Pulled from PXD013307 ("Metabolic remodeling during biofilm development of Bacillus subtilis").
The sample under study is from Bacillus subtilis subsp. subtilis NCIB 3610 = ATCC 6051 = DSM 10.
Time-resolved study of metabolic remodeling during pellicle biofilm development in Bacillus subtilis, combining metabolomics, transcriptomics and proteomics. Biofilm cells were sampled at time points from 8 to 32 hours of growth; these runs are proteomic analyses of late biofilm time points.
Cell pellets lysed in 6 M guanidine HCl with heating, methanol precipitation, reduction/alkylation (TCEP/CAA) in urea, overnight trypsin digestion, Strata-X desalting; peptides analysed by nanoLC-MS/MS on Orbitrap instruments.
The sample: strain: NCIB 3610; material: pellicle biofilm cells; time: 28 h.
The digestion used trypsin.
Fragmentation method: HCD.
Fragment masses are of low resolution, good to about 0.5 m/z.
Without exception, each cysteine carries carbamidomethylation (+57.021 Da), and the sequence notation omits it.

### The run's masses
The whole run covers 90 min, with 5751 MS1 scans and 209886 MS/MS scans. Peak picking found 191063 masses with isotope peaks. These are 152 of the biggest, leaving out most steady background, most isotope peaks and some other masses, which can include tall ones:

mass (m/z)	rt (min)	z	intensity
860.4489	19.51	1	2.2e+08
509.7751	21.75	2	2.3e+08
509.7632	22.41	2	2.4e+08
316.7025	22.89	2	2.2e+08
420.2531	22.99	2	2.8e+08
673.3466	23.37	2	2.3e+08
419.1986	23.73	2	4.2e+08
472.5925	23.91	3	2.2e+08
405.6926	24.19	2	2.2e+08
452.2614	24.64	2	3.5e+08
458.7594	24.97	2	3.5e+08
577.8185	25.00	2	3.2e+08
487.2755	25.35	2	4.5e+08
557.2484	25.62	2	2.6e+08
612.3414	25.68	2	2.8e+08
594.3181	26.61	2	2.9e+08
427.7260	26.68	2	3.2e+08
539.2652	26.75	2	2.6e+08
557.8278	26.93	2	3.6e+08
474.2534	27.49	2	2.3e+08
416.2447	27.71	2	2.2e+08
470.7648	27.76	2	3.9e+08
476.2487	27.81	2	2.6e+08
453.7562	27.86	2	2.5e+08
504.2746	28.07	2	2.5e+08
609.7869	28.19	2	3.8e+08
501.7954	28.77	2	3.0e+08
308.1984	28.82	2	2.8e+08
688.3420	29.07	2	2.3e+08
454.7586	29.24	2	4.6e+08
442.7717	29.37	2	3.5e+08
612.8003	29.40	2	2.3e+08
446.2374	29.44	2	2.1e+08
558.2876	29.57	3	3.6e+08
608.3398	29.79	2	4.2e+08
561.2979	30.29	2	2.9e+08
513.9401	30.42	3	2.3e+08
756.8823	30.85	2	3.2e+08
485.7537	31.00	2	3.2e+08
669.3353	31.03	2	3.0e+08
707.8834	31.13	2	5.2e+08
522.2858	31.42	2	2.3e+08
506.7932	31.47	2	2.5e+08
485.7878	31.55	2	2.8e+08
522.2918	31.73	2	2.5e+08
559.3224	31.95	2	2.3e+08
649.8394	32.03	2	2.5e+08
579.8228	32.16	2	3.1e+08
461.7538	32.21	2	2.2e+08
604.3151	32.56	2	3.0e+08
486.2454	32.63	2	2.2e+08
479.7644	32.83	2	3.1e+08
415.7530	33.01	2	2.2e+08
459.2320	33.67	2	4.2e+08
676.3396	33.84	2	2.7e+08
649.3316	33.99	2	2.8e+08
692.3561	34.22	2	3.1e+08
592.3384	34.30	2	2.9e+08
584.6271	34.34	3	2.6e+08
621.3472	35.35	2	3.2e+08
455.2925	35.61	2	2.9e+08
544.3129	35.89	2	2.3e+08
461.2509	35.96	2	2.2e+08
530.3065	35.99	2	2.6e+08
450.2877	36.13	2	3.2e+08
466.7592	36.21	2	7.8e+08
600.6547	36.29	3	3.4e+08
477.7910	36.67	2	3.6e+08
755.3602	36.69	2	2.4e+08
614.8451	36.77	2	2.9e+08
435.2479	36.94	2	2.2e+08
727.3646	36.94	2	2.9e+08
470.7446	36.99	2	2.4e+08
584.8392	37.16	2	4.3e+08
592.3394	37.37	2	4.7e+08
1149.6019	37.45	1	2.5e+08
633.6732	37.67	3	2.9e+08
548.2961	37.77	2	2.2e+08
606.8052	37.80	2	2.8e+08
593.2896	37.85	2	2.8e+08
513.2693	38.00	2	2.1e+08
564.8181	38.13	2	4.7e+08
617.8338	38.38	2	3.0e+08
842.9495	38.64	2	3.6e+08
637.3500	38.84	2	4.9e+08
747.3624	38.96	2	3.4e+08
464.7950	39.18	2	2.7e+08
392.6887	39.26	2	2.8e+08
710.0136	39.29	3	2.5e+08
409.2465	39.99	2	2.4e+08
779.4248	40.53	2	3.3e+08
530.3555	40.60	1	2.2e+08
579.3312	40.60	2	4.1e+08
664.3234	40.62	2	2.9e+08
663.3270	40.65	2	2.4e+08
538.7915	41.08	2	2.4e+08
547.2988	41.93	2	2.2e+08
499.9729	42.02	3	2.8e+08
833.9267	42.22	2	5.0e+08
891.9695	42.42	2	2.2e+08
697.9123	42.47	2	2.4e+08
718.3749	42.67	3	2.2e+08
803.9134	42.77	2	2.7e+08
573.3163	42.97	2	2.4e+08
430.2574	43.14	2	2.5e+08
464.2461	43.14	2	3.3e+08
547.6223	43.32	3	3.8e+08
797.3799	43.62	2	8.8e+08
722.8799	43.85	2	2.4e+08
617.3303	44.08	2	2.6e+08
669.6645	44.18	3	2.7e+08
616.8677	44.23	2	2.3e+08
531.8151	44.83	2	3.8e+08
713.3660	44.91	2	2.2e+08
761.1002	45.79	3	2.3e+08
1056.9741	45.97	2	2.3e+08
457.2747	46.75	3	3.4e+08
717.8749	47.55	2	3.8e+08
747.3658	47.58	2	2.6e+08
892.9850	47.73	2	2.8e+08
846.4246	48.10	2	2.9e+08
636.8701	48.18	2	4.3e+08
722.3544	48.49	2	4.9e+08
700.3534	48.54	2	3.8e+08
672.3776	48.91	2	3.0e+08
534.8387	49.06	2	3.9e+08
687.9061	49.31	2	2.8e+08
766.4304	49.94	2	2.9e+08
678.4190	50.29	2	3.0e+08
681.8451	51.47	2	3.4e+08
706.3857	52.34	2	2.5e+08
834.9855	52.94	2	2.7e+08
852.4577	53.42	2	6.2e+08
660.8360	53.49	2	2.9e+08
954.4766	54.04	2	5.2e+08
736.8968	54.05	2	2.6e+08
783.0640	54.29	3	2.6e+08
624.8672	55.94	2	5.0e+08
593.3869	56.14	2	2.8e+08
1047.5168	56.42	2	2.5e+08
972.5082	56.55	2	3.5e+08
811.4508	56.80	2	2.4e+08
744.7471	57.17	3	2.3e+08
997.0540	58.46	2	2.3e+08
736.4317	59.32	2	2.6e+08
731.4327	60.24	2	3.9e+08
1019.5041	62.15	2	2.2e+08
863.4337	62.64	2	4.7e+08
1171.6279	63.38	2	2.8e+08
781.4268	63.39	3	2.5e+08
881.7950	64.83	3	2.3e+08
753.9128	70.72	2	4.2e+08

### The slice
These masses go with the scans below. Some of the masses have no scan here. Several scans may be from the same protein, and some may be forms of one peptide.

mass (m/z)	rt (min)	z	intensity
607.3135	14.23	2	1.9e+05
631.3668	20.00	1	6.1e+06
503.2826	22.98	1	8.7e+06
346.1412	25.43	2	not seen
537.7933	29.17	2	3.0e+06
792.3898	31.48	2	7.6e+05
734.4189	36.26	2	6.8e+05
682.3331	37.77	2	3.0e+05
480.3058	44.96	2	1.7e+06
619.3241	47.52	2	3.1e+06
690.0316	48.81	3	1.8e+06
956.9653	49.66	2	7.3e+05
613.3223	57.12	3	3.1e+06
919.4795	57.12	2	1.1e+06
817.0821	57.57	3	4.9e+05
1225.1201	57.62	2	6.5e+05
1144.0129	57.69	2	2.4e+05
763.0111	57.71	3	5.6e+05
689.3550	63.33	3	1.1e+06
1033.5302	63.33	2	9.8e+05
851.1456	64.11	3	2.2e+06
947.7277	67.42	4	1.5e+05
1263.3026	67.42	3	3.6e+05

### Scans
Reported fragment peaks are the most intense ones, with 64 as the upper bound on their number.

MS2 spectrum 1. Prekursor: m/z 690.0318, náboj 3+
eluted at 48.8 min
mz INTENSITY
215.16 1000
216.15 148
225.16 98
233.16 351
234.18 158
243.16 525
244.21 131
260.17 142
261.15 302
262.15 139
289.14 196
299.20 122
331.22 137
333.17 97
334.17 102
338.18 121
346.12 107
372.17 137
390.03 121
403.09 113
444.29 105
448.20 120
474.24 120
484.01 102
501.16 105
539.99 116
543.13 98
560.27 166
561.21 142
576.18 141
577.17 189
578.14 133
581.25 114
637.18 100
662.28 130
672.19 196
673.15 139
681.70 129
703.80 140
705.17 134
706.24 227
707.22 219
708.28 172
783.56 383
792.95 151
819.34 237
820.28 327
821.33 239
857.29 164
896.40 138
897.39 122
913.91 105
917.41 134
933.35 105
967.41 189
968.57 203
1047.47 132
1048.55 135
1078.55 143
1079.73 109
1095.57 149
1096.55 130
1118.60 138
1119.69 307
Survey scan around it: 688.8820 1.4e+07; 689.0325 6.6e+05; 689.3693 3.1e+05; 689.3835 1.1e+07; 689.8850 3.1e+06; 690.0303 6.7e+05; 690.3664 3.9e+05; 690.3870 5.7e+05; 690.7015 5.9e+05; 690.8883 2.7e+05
ID: EILECQTVQALSDHLALK 0.99
Source protein: Polyketide synthase PksM (pksM, P40872)
Assigned peaks: {"a2": 215.16, "b2-18": 225.16, "b2": 243.16, "y2": 260.17, "y3": 331.22, "b3-18": 338.18, "y4": 444.29, "y5": 581.25, "y7": 783.56, "y15^2 or b7-17": 857.29, "y9": 967.41, "y10": 1095.57, "y10 iso1": 1096.55}

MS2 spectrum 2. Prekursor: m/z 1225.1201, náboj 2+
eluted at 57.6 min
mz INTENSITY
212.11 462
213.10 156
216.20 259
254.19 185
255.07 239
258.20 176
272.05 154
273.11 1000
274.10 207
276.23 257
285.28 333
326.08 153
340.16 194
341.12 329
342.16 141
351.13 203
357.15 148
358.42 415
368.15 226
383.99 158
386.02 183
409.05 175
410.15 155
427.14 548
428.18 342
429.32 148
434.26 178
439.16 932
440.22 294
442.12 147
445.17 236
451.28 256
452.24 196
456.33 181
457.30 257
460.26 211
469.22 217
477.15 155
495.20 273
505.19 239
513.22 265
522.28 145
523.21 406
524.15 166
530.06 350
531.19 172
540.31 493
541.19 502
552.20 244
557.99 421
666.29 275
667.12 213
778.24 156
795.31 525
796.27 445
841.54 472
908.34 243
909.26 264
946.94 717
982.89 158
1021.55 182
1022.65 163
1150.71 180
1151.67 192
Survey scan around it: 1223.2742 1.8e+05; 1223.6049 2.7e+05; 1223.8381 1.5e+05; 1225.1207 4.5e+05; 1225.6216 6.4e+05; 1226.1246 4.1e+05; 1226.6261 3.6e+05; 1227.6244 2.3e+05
ID: TNGITAPNPFSQAELIENIYEK 0.99
Source protein: Polyketide synthase PksM (pksM, P40872)
Assigned peaks: {"b2": 216.20, "b3-18": 255.07, "b3": 273.11, "y2": 276.23, "b4-18": 368.15, "b4": 386.02, "y3": 439.16, "y3 iso1": 440.22, "b5-18": 469.22, "b6-18": 540.31, "b6-17": 541.19, "y4": 552.20, "y5": 666.29, "y6": 795.31, "y7": 908.34, "y16^2": 946.94, "y8": 1021.55}

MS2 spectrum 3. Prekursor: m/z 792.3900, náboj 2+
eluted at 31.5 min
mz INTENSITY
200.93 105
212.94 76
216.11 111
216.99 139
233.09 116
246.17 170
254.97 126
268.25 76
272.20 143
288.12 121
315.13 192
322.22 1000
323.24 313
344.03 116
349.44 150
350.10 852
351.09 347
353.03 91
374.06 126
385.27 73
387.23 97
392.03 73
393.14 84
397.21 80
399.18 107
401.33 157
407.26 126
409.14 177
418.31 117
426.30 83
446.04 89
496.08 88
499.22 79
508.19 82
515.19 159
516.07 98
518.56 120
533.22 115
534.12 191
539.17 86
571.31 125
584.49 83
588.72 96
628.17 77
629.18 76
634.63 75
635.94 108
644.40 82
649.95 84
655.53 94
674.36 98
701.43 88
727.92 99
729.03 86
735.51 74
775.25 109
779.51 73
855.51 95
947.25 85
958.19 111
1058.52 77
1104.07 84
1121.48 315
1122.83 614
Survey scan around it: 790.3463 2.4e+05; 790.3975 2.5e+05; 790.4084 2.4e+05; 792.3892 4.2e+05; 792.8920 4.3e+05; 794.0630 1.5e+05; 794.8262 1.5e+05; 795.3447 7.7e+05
ID: YWISSGTQQSEAVK 0.90
Source protein: Polyketide synthase PksM (pksM, P40872)
Assigned peaks: {"y2": 246.17, "a2": 322.22, "b2": 350.10, "y4 or y8^2": 446.04, "y5-18": 515.19, "y5": 533.22, "y9": 947.25, "y11": 1121.48}

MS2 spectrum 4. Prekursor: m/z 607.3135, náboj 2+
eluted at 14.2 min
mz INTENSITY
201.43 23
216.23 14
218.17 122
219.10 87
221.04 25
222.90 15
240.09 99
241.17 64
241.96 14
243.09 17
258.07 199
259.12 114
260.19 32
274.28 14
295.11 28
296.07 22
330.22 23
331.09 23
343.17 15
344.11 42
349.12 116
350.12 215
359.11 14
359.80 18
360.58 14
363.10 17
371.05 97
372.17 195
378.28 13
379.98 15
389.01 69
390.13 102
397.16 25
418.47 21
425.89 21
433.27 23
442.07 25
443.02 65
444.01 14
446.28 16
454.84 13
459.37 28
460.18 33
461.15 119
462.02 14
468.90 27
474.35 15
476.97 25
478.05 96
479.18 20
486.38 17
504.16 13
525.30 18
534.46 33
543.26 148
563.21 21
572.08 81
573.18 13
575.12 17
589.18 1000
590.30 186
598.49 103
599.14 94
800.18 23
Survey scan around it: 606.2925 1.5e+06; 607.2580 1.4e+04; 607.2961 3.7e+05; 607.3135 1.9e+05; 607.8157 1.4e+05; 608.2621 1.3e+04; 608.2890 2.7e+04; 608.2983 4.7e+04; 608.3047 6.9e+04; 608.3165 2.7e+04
ID: QNHSAAAHHIK 0.60
Source protein: Polyketide synthase PksM (pksM, P40872), if the peptide is right
Assigned peaks: {"y3": 397.16, "y10^2": 543.26, "parent-18^2": 598.49, "parent-17^2": 599.14}

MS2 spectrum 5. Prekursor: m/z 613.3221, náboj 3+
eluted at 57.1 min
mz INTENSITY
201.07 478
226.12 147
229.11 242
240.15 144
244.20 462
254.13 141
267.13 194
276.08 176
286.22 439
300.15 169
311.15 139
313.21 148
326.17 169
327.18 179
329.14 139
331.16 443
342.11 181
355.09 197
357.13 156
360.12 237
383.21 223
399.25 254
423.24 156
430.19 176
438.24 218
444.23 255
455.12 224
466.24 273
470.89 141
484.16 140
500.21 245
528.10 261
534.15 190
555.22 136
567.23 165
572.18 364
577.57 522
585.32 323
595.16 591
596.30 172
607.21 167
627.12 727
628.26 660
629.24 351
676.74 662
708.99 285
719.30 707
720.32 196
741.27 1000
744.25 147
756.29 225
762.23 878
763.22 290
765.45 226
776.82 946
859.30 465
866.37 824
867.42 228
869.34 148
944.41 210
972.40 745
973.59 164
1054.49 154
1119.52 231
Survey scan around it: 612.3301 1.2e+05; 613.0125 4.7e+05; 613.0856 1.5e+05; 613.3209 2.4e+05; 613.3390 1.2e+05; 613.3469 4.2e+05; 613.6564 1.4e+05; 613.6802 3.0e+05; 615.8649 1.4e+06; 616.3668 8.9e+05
ID: DIDRFDPLFFQISPK 0.99
Source protein: Polyketide synthase PksM (pksM, P40872)
Assigned peaks: {"a2": 201.07, "b2": 229.11, "y2": 244.20, "y3": 331.16, "y6^2": 360.12, "b7^2": 430.19, "y4": 444.23, "b4": 500.21, "y5-17": 555.22, "y5": 572.18, "parent-18^3": 607.21, "y6": 719.30, "y6 iso1": 720.32, "b6-18": 744.25, "b6": 762.23, "b6 iso1": 763.22, "b7": 859.30, "y7": 866.37, "y7 iso1": 867.42, "b8": 972.40, "b8 iso1": 973.59, "b9": 1119.52}

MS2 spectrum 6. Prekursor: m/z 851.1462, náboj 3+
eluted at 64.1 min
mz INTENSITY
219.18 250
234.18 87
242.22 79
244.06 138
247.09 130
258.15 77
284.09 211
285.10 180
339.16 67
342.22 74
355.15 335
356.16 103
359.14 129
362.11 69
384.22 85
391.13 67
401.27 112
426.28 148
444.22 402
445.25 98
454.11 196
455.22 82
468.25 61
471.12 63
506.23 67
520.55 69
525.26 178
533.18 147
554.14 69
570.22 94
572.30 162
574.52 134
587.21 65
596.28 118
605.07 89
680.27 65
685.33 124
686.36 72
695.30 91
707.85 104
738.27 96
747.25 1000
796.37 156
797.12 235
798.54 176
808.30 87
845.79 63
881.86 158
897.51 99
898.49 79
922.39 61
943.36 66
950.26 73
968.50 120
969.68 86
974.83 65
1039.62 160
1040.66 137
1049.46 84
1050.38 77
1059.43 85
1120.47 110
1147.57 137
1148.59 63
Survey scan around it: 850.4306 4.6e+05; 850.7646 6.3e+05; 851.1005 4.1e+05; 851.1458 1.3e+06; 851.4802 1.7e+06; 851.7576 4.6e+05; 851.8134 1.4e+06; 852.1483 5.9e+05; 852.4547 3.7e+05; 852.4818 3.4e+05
ID: VFDQDANGLVPGEAVAAVLLKPLSK 0.99
Source protein: Polyketide synthase PksM (pksM, P40872)
Assigned peaks: {"a2": 219.18, "y2": 234.18, "b2": 247.09, "b3": 362.11, "y4-18": 426.28, "y4": 444.22, "y4 iso1": 445.25, "y5": 572.30, "b5-18": 587.21, "b5 or y12^2": 605.07, "y6": 685.33, "y6 iso1": 686.36, "y15^2": 747.25, "y16^2": 796.37, "y7": 798.54, "y18^2": 881.86, "y8": 897.51, "b9-17": 943.36, "y9": 968.50, "y9 iso1": 969.68, "y10": 1039.62, "b10": 1059.43}

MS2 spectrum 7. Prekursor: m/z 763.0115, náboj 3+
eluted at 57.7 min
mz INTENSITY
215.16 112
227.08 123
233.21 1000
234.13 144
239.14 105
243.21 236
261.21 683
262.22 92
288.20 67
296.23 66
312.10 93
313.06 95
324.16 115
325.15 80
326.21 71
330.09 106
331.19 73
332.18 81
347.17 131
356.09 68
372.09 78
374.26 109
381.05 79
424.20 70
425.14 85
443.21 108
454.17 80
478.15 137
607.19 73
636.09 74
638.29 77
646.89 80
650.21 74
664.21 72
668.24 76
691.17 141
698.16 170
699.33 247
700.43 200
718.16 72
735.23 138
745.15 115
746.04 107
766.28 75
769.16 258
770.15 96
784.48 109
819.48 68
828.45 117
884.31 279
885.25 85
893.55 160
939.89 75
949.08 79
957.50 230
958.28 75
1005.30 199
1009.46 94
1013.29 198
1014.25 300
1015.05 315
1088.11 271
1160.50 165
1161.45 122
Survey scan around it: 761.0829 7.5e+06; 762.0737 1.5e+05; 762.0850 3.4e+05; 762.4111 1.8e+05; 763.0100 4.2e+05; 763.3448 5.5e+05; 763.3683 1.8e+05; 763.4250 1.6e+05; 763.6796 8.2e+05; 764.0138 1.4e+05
ID: IFLEEAWHTFEDAGYMGDR 0.99
Source protein: Polyketide synthase PksM (pksM, P40872)
Assigned peaks: {"a2": 233.21, "b2": 261.21, "y3-17": 330.09, "y3": 347.17, "b3-18": 356.09, "b3": 374.26, "y4": 478.15, "y6": 698.16, "y7": 769.16, "y7 iso1": 770.15, "y14-18^2": 819.48, "y14^2": 828.45, "y8": 884.31, "y8 iso1": 885.25, "y16^2": 957.50, "y9": 1013.29, "y17^2": 1014.25, "y10": 1160.50, "y10 iso1": 1161.45}

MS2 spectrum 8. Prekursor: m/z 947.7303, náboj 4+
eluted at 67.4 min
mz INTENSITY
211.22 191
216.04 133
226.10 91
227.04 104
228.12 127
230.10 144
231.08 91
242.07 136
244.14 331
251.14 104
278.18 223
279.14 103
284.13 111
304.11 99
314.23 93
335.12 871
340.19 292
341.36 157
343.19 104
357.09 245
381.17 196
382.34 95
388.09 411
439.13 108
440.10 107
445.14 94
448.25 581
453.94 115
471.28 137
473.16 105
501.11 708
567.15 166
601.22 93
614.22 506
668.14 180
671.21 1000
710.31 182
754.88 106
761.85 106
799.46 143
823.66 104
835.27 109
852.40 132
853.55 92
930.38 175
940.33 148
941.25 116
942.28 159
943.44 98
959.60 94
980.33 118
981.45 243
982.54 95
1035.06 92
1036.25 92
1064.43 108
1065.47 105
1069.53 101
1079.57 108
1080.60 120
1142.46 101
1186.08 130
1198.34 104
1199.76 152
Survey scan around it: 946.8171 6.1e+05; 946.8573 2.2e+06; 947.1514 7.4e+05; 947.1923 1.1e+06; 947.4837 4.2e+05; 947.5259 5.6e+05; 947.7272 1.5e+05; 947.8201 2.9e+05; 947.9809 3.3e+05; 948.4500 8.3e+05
ID: NEINPLDIQYVMAHSTGSNLGDPLEVQALTSVFSK 0.90
Source protein: Polyketide synthase PksM (pksM, P40872)
Assigned peaks: {"a2 or y2-18": 216.04, "b2-18": 226.10, "b2-17": 227.04, "b2": 244.14, "y6^2": 335.12, "b3-17": 340.19, "b3": 357.09, "y3": 381.17, "b4": 471.28, "y5": 567.15, "y6": 668.14, "y8": 852.40, "y8 iso1": 853.55, "b17^2": 942.28, "y9": 980.33, "y19^2": 981.45, "y10": 1079.57}

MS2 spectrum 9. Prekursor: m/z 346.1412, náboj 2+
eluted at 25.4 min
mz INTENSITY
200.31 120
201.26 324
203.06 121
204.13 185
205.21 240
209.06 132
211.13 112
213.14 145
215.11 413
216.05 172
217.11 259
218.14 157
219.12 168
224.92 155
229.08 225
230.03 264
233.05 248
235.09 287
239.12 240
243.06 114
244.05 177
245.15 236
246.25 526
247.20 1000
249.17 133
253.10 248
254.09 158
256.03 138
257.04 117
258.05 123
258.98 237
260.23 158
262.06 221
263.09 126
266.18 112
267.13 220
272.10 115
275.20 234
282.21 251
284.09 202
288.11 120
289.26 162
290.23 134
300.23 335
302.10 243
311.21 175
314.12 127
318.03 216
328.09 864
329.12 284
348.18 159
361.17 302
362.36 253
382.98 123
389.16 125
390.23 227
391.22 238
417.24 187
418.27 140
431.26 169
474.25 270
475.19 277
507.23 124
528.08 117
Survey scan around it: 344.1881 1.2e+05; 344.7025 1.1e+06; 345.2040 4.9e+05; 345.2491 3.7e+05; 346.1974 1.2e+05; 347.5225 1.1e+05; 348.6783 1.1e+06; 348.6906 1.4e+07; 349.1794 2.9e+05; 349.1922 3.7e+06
ID: unknown

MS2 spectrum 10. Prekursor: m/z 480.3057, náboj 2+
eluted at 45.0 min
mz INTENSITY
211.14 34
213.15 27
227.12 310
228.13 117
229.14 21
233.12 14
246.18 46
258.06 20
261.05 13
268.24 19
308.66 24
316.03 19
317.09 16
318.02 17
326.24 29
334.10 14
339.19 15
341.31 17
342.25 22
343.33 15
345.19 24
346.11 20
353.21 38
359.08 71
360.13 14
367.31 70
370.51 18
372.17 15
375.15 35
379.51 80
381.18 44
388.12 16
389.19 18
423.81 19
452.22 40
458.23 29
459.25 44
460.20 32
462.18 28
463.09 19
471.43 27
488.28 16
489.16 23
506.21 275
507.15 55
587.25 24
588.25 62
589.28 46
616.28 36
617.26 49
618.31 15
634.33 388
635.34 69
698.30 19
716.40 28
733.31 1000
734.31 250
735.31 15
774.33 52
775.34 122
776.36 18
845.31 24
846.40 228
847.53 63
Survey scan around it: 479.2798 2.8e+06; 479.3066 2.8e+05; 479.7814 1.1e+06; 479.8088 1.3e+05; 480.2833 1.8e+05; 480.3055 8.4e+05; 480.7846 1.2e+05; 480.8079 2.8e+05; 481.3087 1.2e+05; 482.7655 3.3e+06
ID: IIVQFLAR 0.99
Source protein: Polyketide synthase PksM (pksM, P40872)
Assigned peaks: {"b2": 227.12, "y2": 246.18, "b3": 326.24, "y3": 359.08, "y3 iso1": 360.13, "y4-17": 489.16, "y4": 506.21, "y4 iso1": 507.15, "y5-18": 616.28, "y5-17": 617.26, "y5-17 iso1": 618.31, "y5": 634.33, "y5 iso1": 635.34, "y6-17": 716.40, "y6": 733.31, "y6 iso1": 734.31, "y7": 846.40, "y7 iso1": 847.53}

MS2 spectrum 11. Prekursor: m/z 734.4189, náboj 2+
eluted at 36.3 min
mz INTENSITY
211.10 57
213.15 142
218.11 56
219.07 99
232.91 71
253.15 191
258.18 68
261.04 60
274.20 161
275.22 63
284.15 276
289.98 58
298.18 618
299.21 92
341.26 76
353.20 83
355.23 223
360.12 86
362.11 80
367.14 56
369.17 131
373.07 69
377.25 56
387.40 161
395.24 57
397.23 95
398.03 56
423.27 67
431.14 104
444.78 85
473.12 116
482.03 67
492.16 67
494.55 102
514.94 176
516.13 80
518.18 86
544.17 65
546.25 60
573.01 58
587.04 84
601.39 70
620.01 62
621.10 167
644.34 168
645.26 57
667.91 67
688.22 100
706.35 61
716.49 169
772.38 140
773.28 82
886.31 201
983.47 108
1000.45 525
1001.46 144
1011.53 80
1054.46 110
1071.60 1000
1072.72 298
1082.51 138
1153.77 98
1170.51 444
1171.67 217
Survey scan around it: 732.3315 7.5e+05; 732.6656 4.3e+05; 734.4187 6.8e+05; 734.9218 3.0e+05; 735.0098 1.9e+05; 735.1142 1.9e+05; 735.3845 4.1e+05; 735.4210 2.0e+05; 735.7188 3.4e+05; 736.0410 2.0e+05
ID: LAIVANNQEQLVR 0.99
Source protein: Polyketide synthase PksM (pksM, P40872)
Assigned peaks: {"y2": 274.20, "b3": 298.18, "y3-18 or a4": 369.17, "y3": 387.40, "b4": 397.23, "y5": 644.34, "y5 iso1": 645.26, "y6": 772.38, "y6 iso1": 773.28, "y7": 886.31, "y8-17": 983.47, "y8": 1000.45, "y8 iso1": 1001.46, "y9-17": 1054.46, "y9": 1071.60, "y9 iso1": 1072.72, "y10": 1170.51, "y10 iso1": 1171.67}

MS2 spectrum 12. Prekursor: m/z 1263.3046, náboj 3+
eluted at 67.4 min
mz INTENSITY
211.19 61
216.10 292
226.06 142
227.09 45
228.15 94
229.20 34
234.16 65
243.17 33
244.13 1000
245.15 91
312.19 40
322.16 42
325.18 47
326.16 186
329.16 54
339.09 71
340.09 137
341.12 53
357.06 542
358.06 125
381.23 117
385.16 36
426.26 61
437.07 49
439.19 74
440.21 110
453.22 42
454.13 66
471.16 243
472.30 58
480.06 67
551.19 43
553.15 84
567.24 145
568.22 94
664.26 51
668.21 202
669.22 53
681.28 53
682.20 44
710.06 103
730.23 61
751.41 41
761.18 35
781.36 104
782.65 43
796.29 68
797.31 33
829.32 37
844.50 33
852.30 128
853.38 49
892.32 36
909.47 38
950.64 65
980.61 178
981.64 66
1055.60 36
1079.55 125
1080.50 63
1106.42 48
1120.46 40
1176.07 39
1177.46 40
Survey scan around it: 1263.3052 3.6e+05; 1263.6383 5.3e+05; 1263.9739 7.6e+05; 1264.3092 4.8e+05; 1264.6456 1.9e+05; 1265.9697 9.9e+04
Same neutral mass as scan 8, at another charge and at about the same time. The peaks in common include scan 8's b2, b3, b4, y3, y5, y6, y9 and y10.
ID: NEINPLDIQYVMAHSTGSNLGDPLEVQALTSVFSK 0.99
Source protein: Polyketide synthase PksM (pksM, P40872)
Assigned peaks: {"y2-18 or a2": 216.10, "b2-18": 226.06, "y2": 234.16, "b2": 244.13, "a3": 329.16, "b3-18": 339.09, "b3-17": 340.09, "b3": 357.06, "b3 iso1": 358.06, "y3": 381.23, "b4-18": 453.22, "b4-17": 454.13, "b4": 471.16, "b4 iso1": 472.30, "b5-17": 551.19, "y5": 567.24, "b6-17": 664.26, "y6": 668.21, "y6 iso1": 669.22, "b6": 681.28, "y13^2": 710.06, "y7": 781.36, "b7": 796.29, "b7 iso1": 797.31, "y8 or y16^2": 852.30, "y9": 980.61, "y10": 1079.55, "y10 iso1": 1080.50}

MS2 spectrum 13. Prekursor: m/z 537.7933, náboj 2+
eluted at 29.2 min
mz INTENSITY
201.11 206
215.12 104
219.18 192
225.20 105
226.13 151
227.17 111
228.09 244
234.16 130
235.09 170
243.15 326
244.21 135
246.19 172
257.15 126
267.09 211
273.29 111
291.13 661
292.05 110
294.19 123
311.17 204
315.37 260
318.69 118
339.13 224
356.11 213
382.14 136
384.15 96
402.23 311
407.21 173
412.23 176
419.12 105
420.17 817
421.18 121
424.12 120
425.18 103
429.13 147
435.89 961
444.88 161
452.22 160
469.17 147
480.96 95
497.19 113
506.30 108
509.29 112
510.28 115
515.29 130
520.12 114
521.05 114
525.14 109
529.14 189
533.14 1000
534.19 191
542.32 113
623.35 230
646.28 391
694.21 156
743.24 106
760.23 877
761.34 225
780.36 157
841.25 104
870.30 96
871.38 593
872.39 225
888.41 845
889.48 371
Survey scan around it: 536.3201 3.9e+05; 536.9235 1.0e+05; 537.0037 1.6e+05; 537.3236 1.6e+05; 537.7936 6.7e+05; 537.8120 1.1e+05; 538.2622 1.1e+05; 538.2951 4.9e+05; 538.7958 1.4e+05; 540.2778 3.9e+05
ID: SVQNIIEGSK 0.99
Source protein: Polyketide synthase PksM (pksM, P40872)
Assigned peaks: {"y2": 234.16, "y5^2": 267.09, "y3": 291.13, "y4": 420.17, "y4 iso1": 421.18, "b4": 429.13, "y8^2": 444.88, "y5": 533.14, "y5 iso1": 534.19, "b5": 542.32, "y6": 646.28, "y7": 760.23, "y7 iso1": 761.34, "y8-17": 871.38, "y8-17 iso1": 872.39, "y8": 888.41, "y8 iso1": 889.48}

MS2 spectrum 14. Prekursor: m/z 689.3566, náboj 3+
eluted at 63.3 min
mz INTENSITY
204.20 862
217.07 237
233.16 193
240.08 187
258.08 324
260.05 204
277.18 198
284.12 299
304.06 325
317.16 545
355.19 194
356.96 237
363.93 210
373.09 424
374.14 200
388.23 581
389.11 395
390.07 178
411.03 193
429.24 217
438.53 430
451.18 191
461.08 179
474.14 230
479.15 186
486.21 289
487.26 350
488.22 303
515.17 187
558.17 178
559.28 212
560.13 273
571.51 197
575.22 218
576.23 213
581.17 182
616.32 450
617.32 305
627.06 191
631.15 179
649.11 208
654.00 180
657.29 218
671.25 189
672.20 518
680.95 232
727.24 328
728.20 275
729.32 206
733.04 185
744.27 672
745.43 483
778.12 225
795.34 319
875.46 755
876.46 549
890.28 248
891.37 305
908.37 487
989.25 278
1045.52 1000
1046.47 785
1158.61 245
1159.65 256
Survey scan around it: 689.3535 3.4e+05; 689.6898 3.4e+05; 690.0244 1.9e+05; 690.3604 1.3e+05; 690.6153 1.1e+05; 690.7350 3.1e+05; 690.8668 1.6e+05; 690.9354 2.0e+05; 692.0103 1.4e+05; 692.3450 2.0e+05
ID: GTYTDEQIIGLMQEVALGK 0.99
Source protein: Polyketide synthase PksM (pksM, P40872)
Assigned peaks: {"y2": 204.20, "b3-18": 304.06, "y3": 317.16, "y4": 388.23, "y5": 487.26, "y6": 616.32, "y7": 744.27, "b7": 795.34, "y8": 875.46, "b8-18": 890.28, "b8-17": 891.37, "b8": 908.37, "y10": 1045.52, "y10 iso1": 1046.47, "y11": 1158.61}

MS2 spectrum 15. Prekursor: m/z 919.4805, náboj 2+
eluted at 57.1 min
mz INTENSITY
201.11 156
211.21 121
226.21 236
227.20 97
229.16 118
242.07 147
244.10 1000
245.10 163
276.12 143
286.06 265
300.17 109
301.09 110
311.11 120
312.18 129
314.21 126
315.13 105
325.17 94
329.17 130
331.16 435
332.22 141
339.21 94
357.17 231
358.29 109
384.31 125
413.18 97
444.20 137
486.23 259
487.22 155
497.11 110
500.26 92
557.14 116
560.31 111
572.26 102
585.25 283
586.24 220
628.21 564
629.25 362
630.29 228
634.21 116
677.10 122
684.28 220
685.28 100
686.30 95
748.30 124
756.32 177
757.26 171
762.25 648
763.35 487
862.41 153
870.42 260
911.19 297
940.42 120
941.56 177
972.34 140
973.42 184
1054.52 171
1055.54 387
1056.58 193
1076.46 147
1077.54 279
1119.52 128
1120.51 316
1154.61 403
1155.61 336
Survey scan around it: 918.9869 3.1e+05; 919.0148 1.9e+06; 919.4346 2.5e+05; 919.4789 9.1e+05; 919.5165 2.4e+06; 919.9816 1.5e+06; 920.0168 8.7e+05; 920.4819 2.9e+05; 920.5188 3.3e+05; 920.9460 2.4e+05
Same neutral mass as scan 5, in a different charge state and at about the same time. Shared peaks include that scan's b4, b6, b8, b9, y2, y3, y4 and y5.
ID: DIDRFDPLFFQISPK 0.99
Source protein: Polyketide synthase PksM (pksM, P40872)
Assigned peaks: {"a2": 201.11, "b2": 229.16, "y2": 244.10, "y3-17": 314.21, "y3": 331.16, "y4": 444.20, "b4": 500.26, "y5": 572.26, "b6": 762.25, "b8": 972.34, "y9": 1076.46, "b9": 1119.52}

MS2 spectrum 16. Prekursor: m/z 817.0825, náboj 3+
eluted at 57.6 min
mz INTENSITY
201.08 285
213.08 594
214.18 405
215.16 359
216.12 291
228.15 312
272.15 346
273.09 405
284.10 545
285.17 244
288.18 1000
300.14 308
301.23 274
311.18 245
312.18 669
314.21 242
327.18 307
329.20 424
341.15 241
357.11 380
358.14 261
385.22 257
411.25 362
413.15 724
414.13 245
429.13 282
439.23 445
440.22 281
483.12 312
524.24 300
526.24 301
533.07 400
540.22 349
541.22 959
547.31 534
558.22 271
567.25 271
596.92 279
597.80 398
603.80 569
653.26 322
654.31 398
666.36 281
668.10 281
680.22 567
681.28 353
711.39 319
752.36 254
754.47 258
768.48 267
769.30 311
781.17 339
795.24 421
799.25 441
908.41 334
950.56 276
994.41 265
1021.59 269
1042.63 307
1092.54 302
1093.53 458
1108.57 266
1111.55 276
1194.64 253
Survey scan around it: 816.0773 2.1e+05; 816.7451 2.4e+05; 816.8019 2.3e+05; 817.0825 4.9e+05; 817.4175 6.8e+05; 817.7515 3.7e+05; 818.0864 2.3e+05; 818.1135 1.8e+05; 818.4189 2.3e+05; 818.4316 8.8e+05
Same neutral mass as scan 2, at another charge and at about the same time. Recurring here: that scan's b3, y3, y5, y6, y7 and y8.
ID: TNGITAPNPFSQAELIENIYEK 0.90
Source protein: Polyketide synthase PksM (pksM, P40872)
Assigned peaks: {"b3": 273.09, "b8^2": 385.22, "y3": 439.23, "b6": 558.22, "y5": 666.36, "b8-17": 752.36, "b8": 769.30, "y6": 795.24, "y7": 908.41, "y8": 1021.59, "y20-18^2": 1108.57}

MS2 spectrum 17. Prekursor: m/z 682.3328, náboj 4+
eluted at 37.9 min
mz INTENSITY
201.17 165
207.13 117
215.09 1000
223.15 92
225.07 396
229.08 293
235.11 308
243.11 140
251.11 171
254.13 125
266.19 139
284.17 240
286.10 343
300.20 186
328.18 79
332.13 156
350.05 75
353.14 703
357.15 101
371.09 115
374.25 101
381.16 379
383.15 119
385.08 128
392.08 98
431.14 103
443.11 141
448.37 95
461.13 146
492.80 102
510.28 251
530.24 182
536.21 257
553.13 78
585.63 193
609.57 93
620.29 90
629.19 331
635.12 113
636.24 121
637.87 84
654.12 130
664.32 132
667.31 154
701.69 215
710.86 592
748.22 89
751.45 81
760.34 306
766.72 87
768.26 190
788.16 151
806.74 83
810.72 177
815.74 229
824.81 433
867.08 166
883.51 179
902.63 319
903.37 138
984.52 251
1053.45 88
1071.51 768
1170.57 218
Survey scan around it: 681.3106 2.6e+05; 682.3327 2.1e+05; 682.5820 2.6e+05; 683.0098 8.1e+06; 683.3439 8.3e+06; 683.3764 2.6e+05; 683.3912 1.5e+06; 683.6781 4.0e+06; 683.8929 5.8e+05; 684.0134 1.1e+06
ID: HQGSPQIFVISAQNDDRLQDAACR 0.60
Source protein: Polyketide synthase PksM (pksM, P40872), if the peptide is right
Assigned peaks: {"b5^2": 254.13, "b2": 266.19, "b4-18": 392.08, "b8^2": 448.37, "y9^2": 553.13, "b6": 635.12, "y11^2": 667.31, "b7": 748.22, "y13^2": 766.72, "y14^2": 810.72, "y15^2": 867.08}

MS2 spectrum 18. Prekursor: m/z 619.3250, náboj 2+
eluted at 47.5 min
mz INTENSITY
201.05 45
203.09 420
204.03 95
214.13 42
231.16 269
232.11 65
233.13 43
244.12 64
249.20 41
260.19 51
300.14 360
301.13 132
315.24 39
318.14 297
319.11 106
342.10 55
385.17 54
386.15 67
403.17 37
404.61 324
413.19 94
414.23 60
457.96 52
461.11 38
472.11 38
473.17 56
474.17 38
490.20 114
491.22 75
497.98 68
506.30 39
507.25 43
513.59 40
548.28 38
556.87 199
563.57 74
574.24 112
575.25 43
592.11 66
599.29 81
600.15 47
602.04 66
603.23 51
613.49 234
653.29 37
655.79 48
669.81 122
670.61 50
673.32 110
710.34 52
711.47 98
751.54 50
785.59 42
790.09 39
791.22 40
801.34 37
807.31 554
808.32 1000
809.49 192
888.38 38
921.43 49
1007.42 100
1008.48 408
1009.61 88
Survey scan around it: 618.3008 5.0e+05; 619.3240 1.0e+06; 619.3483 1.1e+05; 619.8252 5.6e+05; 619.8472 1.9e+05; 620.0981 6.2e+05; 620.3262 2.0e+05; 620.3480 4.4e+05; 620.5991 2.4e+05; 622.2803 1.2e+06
ID: MVSLPGYPFAR 0.99
Source protein: Polyketide synthase PksM (pksM, P40872)
Assigned peaks: {"a2": 203.09, "b2": 231.16, "b3-18": 300.14, "b3": 318.14, "a4": 403.17, "y7^2": 404.61, "b4-18": 413.19, "y4-17": 473.17, "y4": 490.20, "y5": 653.29, "y6": 710.34, "y7": 807.31, "y9": 1007.42}

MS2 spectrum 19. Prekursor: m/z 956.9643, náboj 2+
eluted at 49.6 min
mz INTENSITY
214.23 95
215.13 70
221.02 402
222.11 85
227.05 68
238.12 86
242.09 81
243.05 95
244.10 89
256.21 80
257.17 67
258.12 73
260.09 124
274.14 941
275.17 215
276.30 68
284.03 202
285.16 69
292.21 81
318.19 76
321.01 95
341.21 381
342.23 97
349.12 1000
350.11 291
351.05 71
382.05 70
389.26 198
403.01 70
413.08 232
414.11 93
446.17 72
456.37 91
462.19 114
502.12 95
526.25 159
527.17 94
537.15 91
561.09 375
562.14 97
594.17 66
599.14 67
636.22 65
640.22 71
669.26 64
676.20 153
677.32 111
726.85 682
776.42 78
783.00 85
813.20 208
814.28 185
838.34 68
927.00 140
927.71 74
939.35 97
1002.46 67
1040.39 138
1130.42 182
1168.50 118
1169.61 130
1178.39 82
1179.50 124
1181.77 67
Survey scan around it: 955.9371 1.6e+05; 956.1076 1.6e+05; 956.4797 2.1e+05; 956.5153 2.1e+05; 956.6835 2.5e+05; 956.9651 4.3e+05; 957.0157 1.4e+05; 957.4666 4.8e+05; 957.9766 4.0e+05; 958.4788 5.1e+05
ID: GYQIPWELLHDGDDVR 0.99
Source protein: Polyketide synthase PksM (pksM, P40872)
Assigned peaks: {"b2": 221.02, "y2-18": 256.21, "y2": 274.14, "a3": 321.01, "b3": 349.12, "b3 iso1": 350.11, "y3": 389.26, "b4": 462.19, "y5": 561.09, "y5 iso1": 562.14, "y6": 676.20, "y13^2": 783.00, "y7": 813.20, "y10": 1168.50}

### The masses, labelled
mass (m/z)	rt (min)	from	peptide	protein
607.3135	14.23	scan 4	QNHSAAAHHIK (uncertain)	pksM, if the peptide is right
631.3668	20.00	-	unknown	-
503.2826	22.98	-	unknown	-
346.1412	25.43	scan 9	unknown	-
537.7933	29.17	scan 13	SVQNIIEGSK	pksM
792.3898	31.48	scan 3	YWISSGTQQSEAVK	pksM
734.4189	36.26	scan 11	LAIVANNQEQLVR	pksM
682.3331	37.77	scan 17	HQGSPQIFVISAQNDDRLQDAACR (uncertain)	pksM, if the peptide is right
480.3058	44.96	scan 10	IIVQFLAR	pksM
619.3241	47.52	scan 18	MVSLPGYPFAR	pksM
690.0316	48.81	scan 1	EILECQTVQALSDHLALK	pksM
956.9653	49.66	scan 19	GYQIPWELLHDGDDVR	pksM
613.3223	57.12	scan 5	DIDRFDPLFFQISPK	pksM
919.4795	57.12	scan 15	DIDRFDPLFFQISPK	pksM
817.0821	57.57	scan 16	TNGITAPNPFSQAELIENIYEK	pksM
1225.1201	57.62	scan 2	TNGITAPNPFSQAELIENIYEK	pksM
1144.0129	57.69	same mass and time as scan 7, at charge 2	IFLEEAWHTFEDAGYMGDR	pksM
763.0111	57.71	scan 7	IFLEEAWHTFEDAGYMGDR	pksM
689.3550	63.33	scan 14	GTYTDEQIIGLMQEVALGK	pksM
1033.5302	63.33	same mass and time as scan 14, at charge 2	GTYTDEQIIGLMQEVALGK	pksM
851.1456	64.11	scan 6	VFDQDANGLVPGEAVAAVLLKPLSK	pksM
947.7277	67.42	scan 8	NEINPLDIQYVMAHSTGSNLGDPLEVQALTSVFSK	pksM
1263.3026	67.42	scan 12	NEINPLDIQYVMAHSTGSNLGDPLEVQALTSVFSK	pksM

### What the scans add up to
- Scans 1, 2, 3, 5, 6, 7, 8, 10, 11, 12, 13, 14, 15, 16, 18 and 19: 13 peptides of Polyketide synthase PksM (pksM, P40872). These scans cover residues 3591-3605, 3616-3634, 3743-3767, 3790-3846, 4010-4022, 4079-4105, 4108-4121, 4143-4150, 4194-4211, 4226-4244 and 4249-4258 of its 4262 residues. Scans 4 and 17 may belong here too.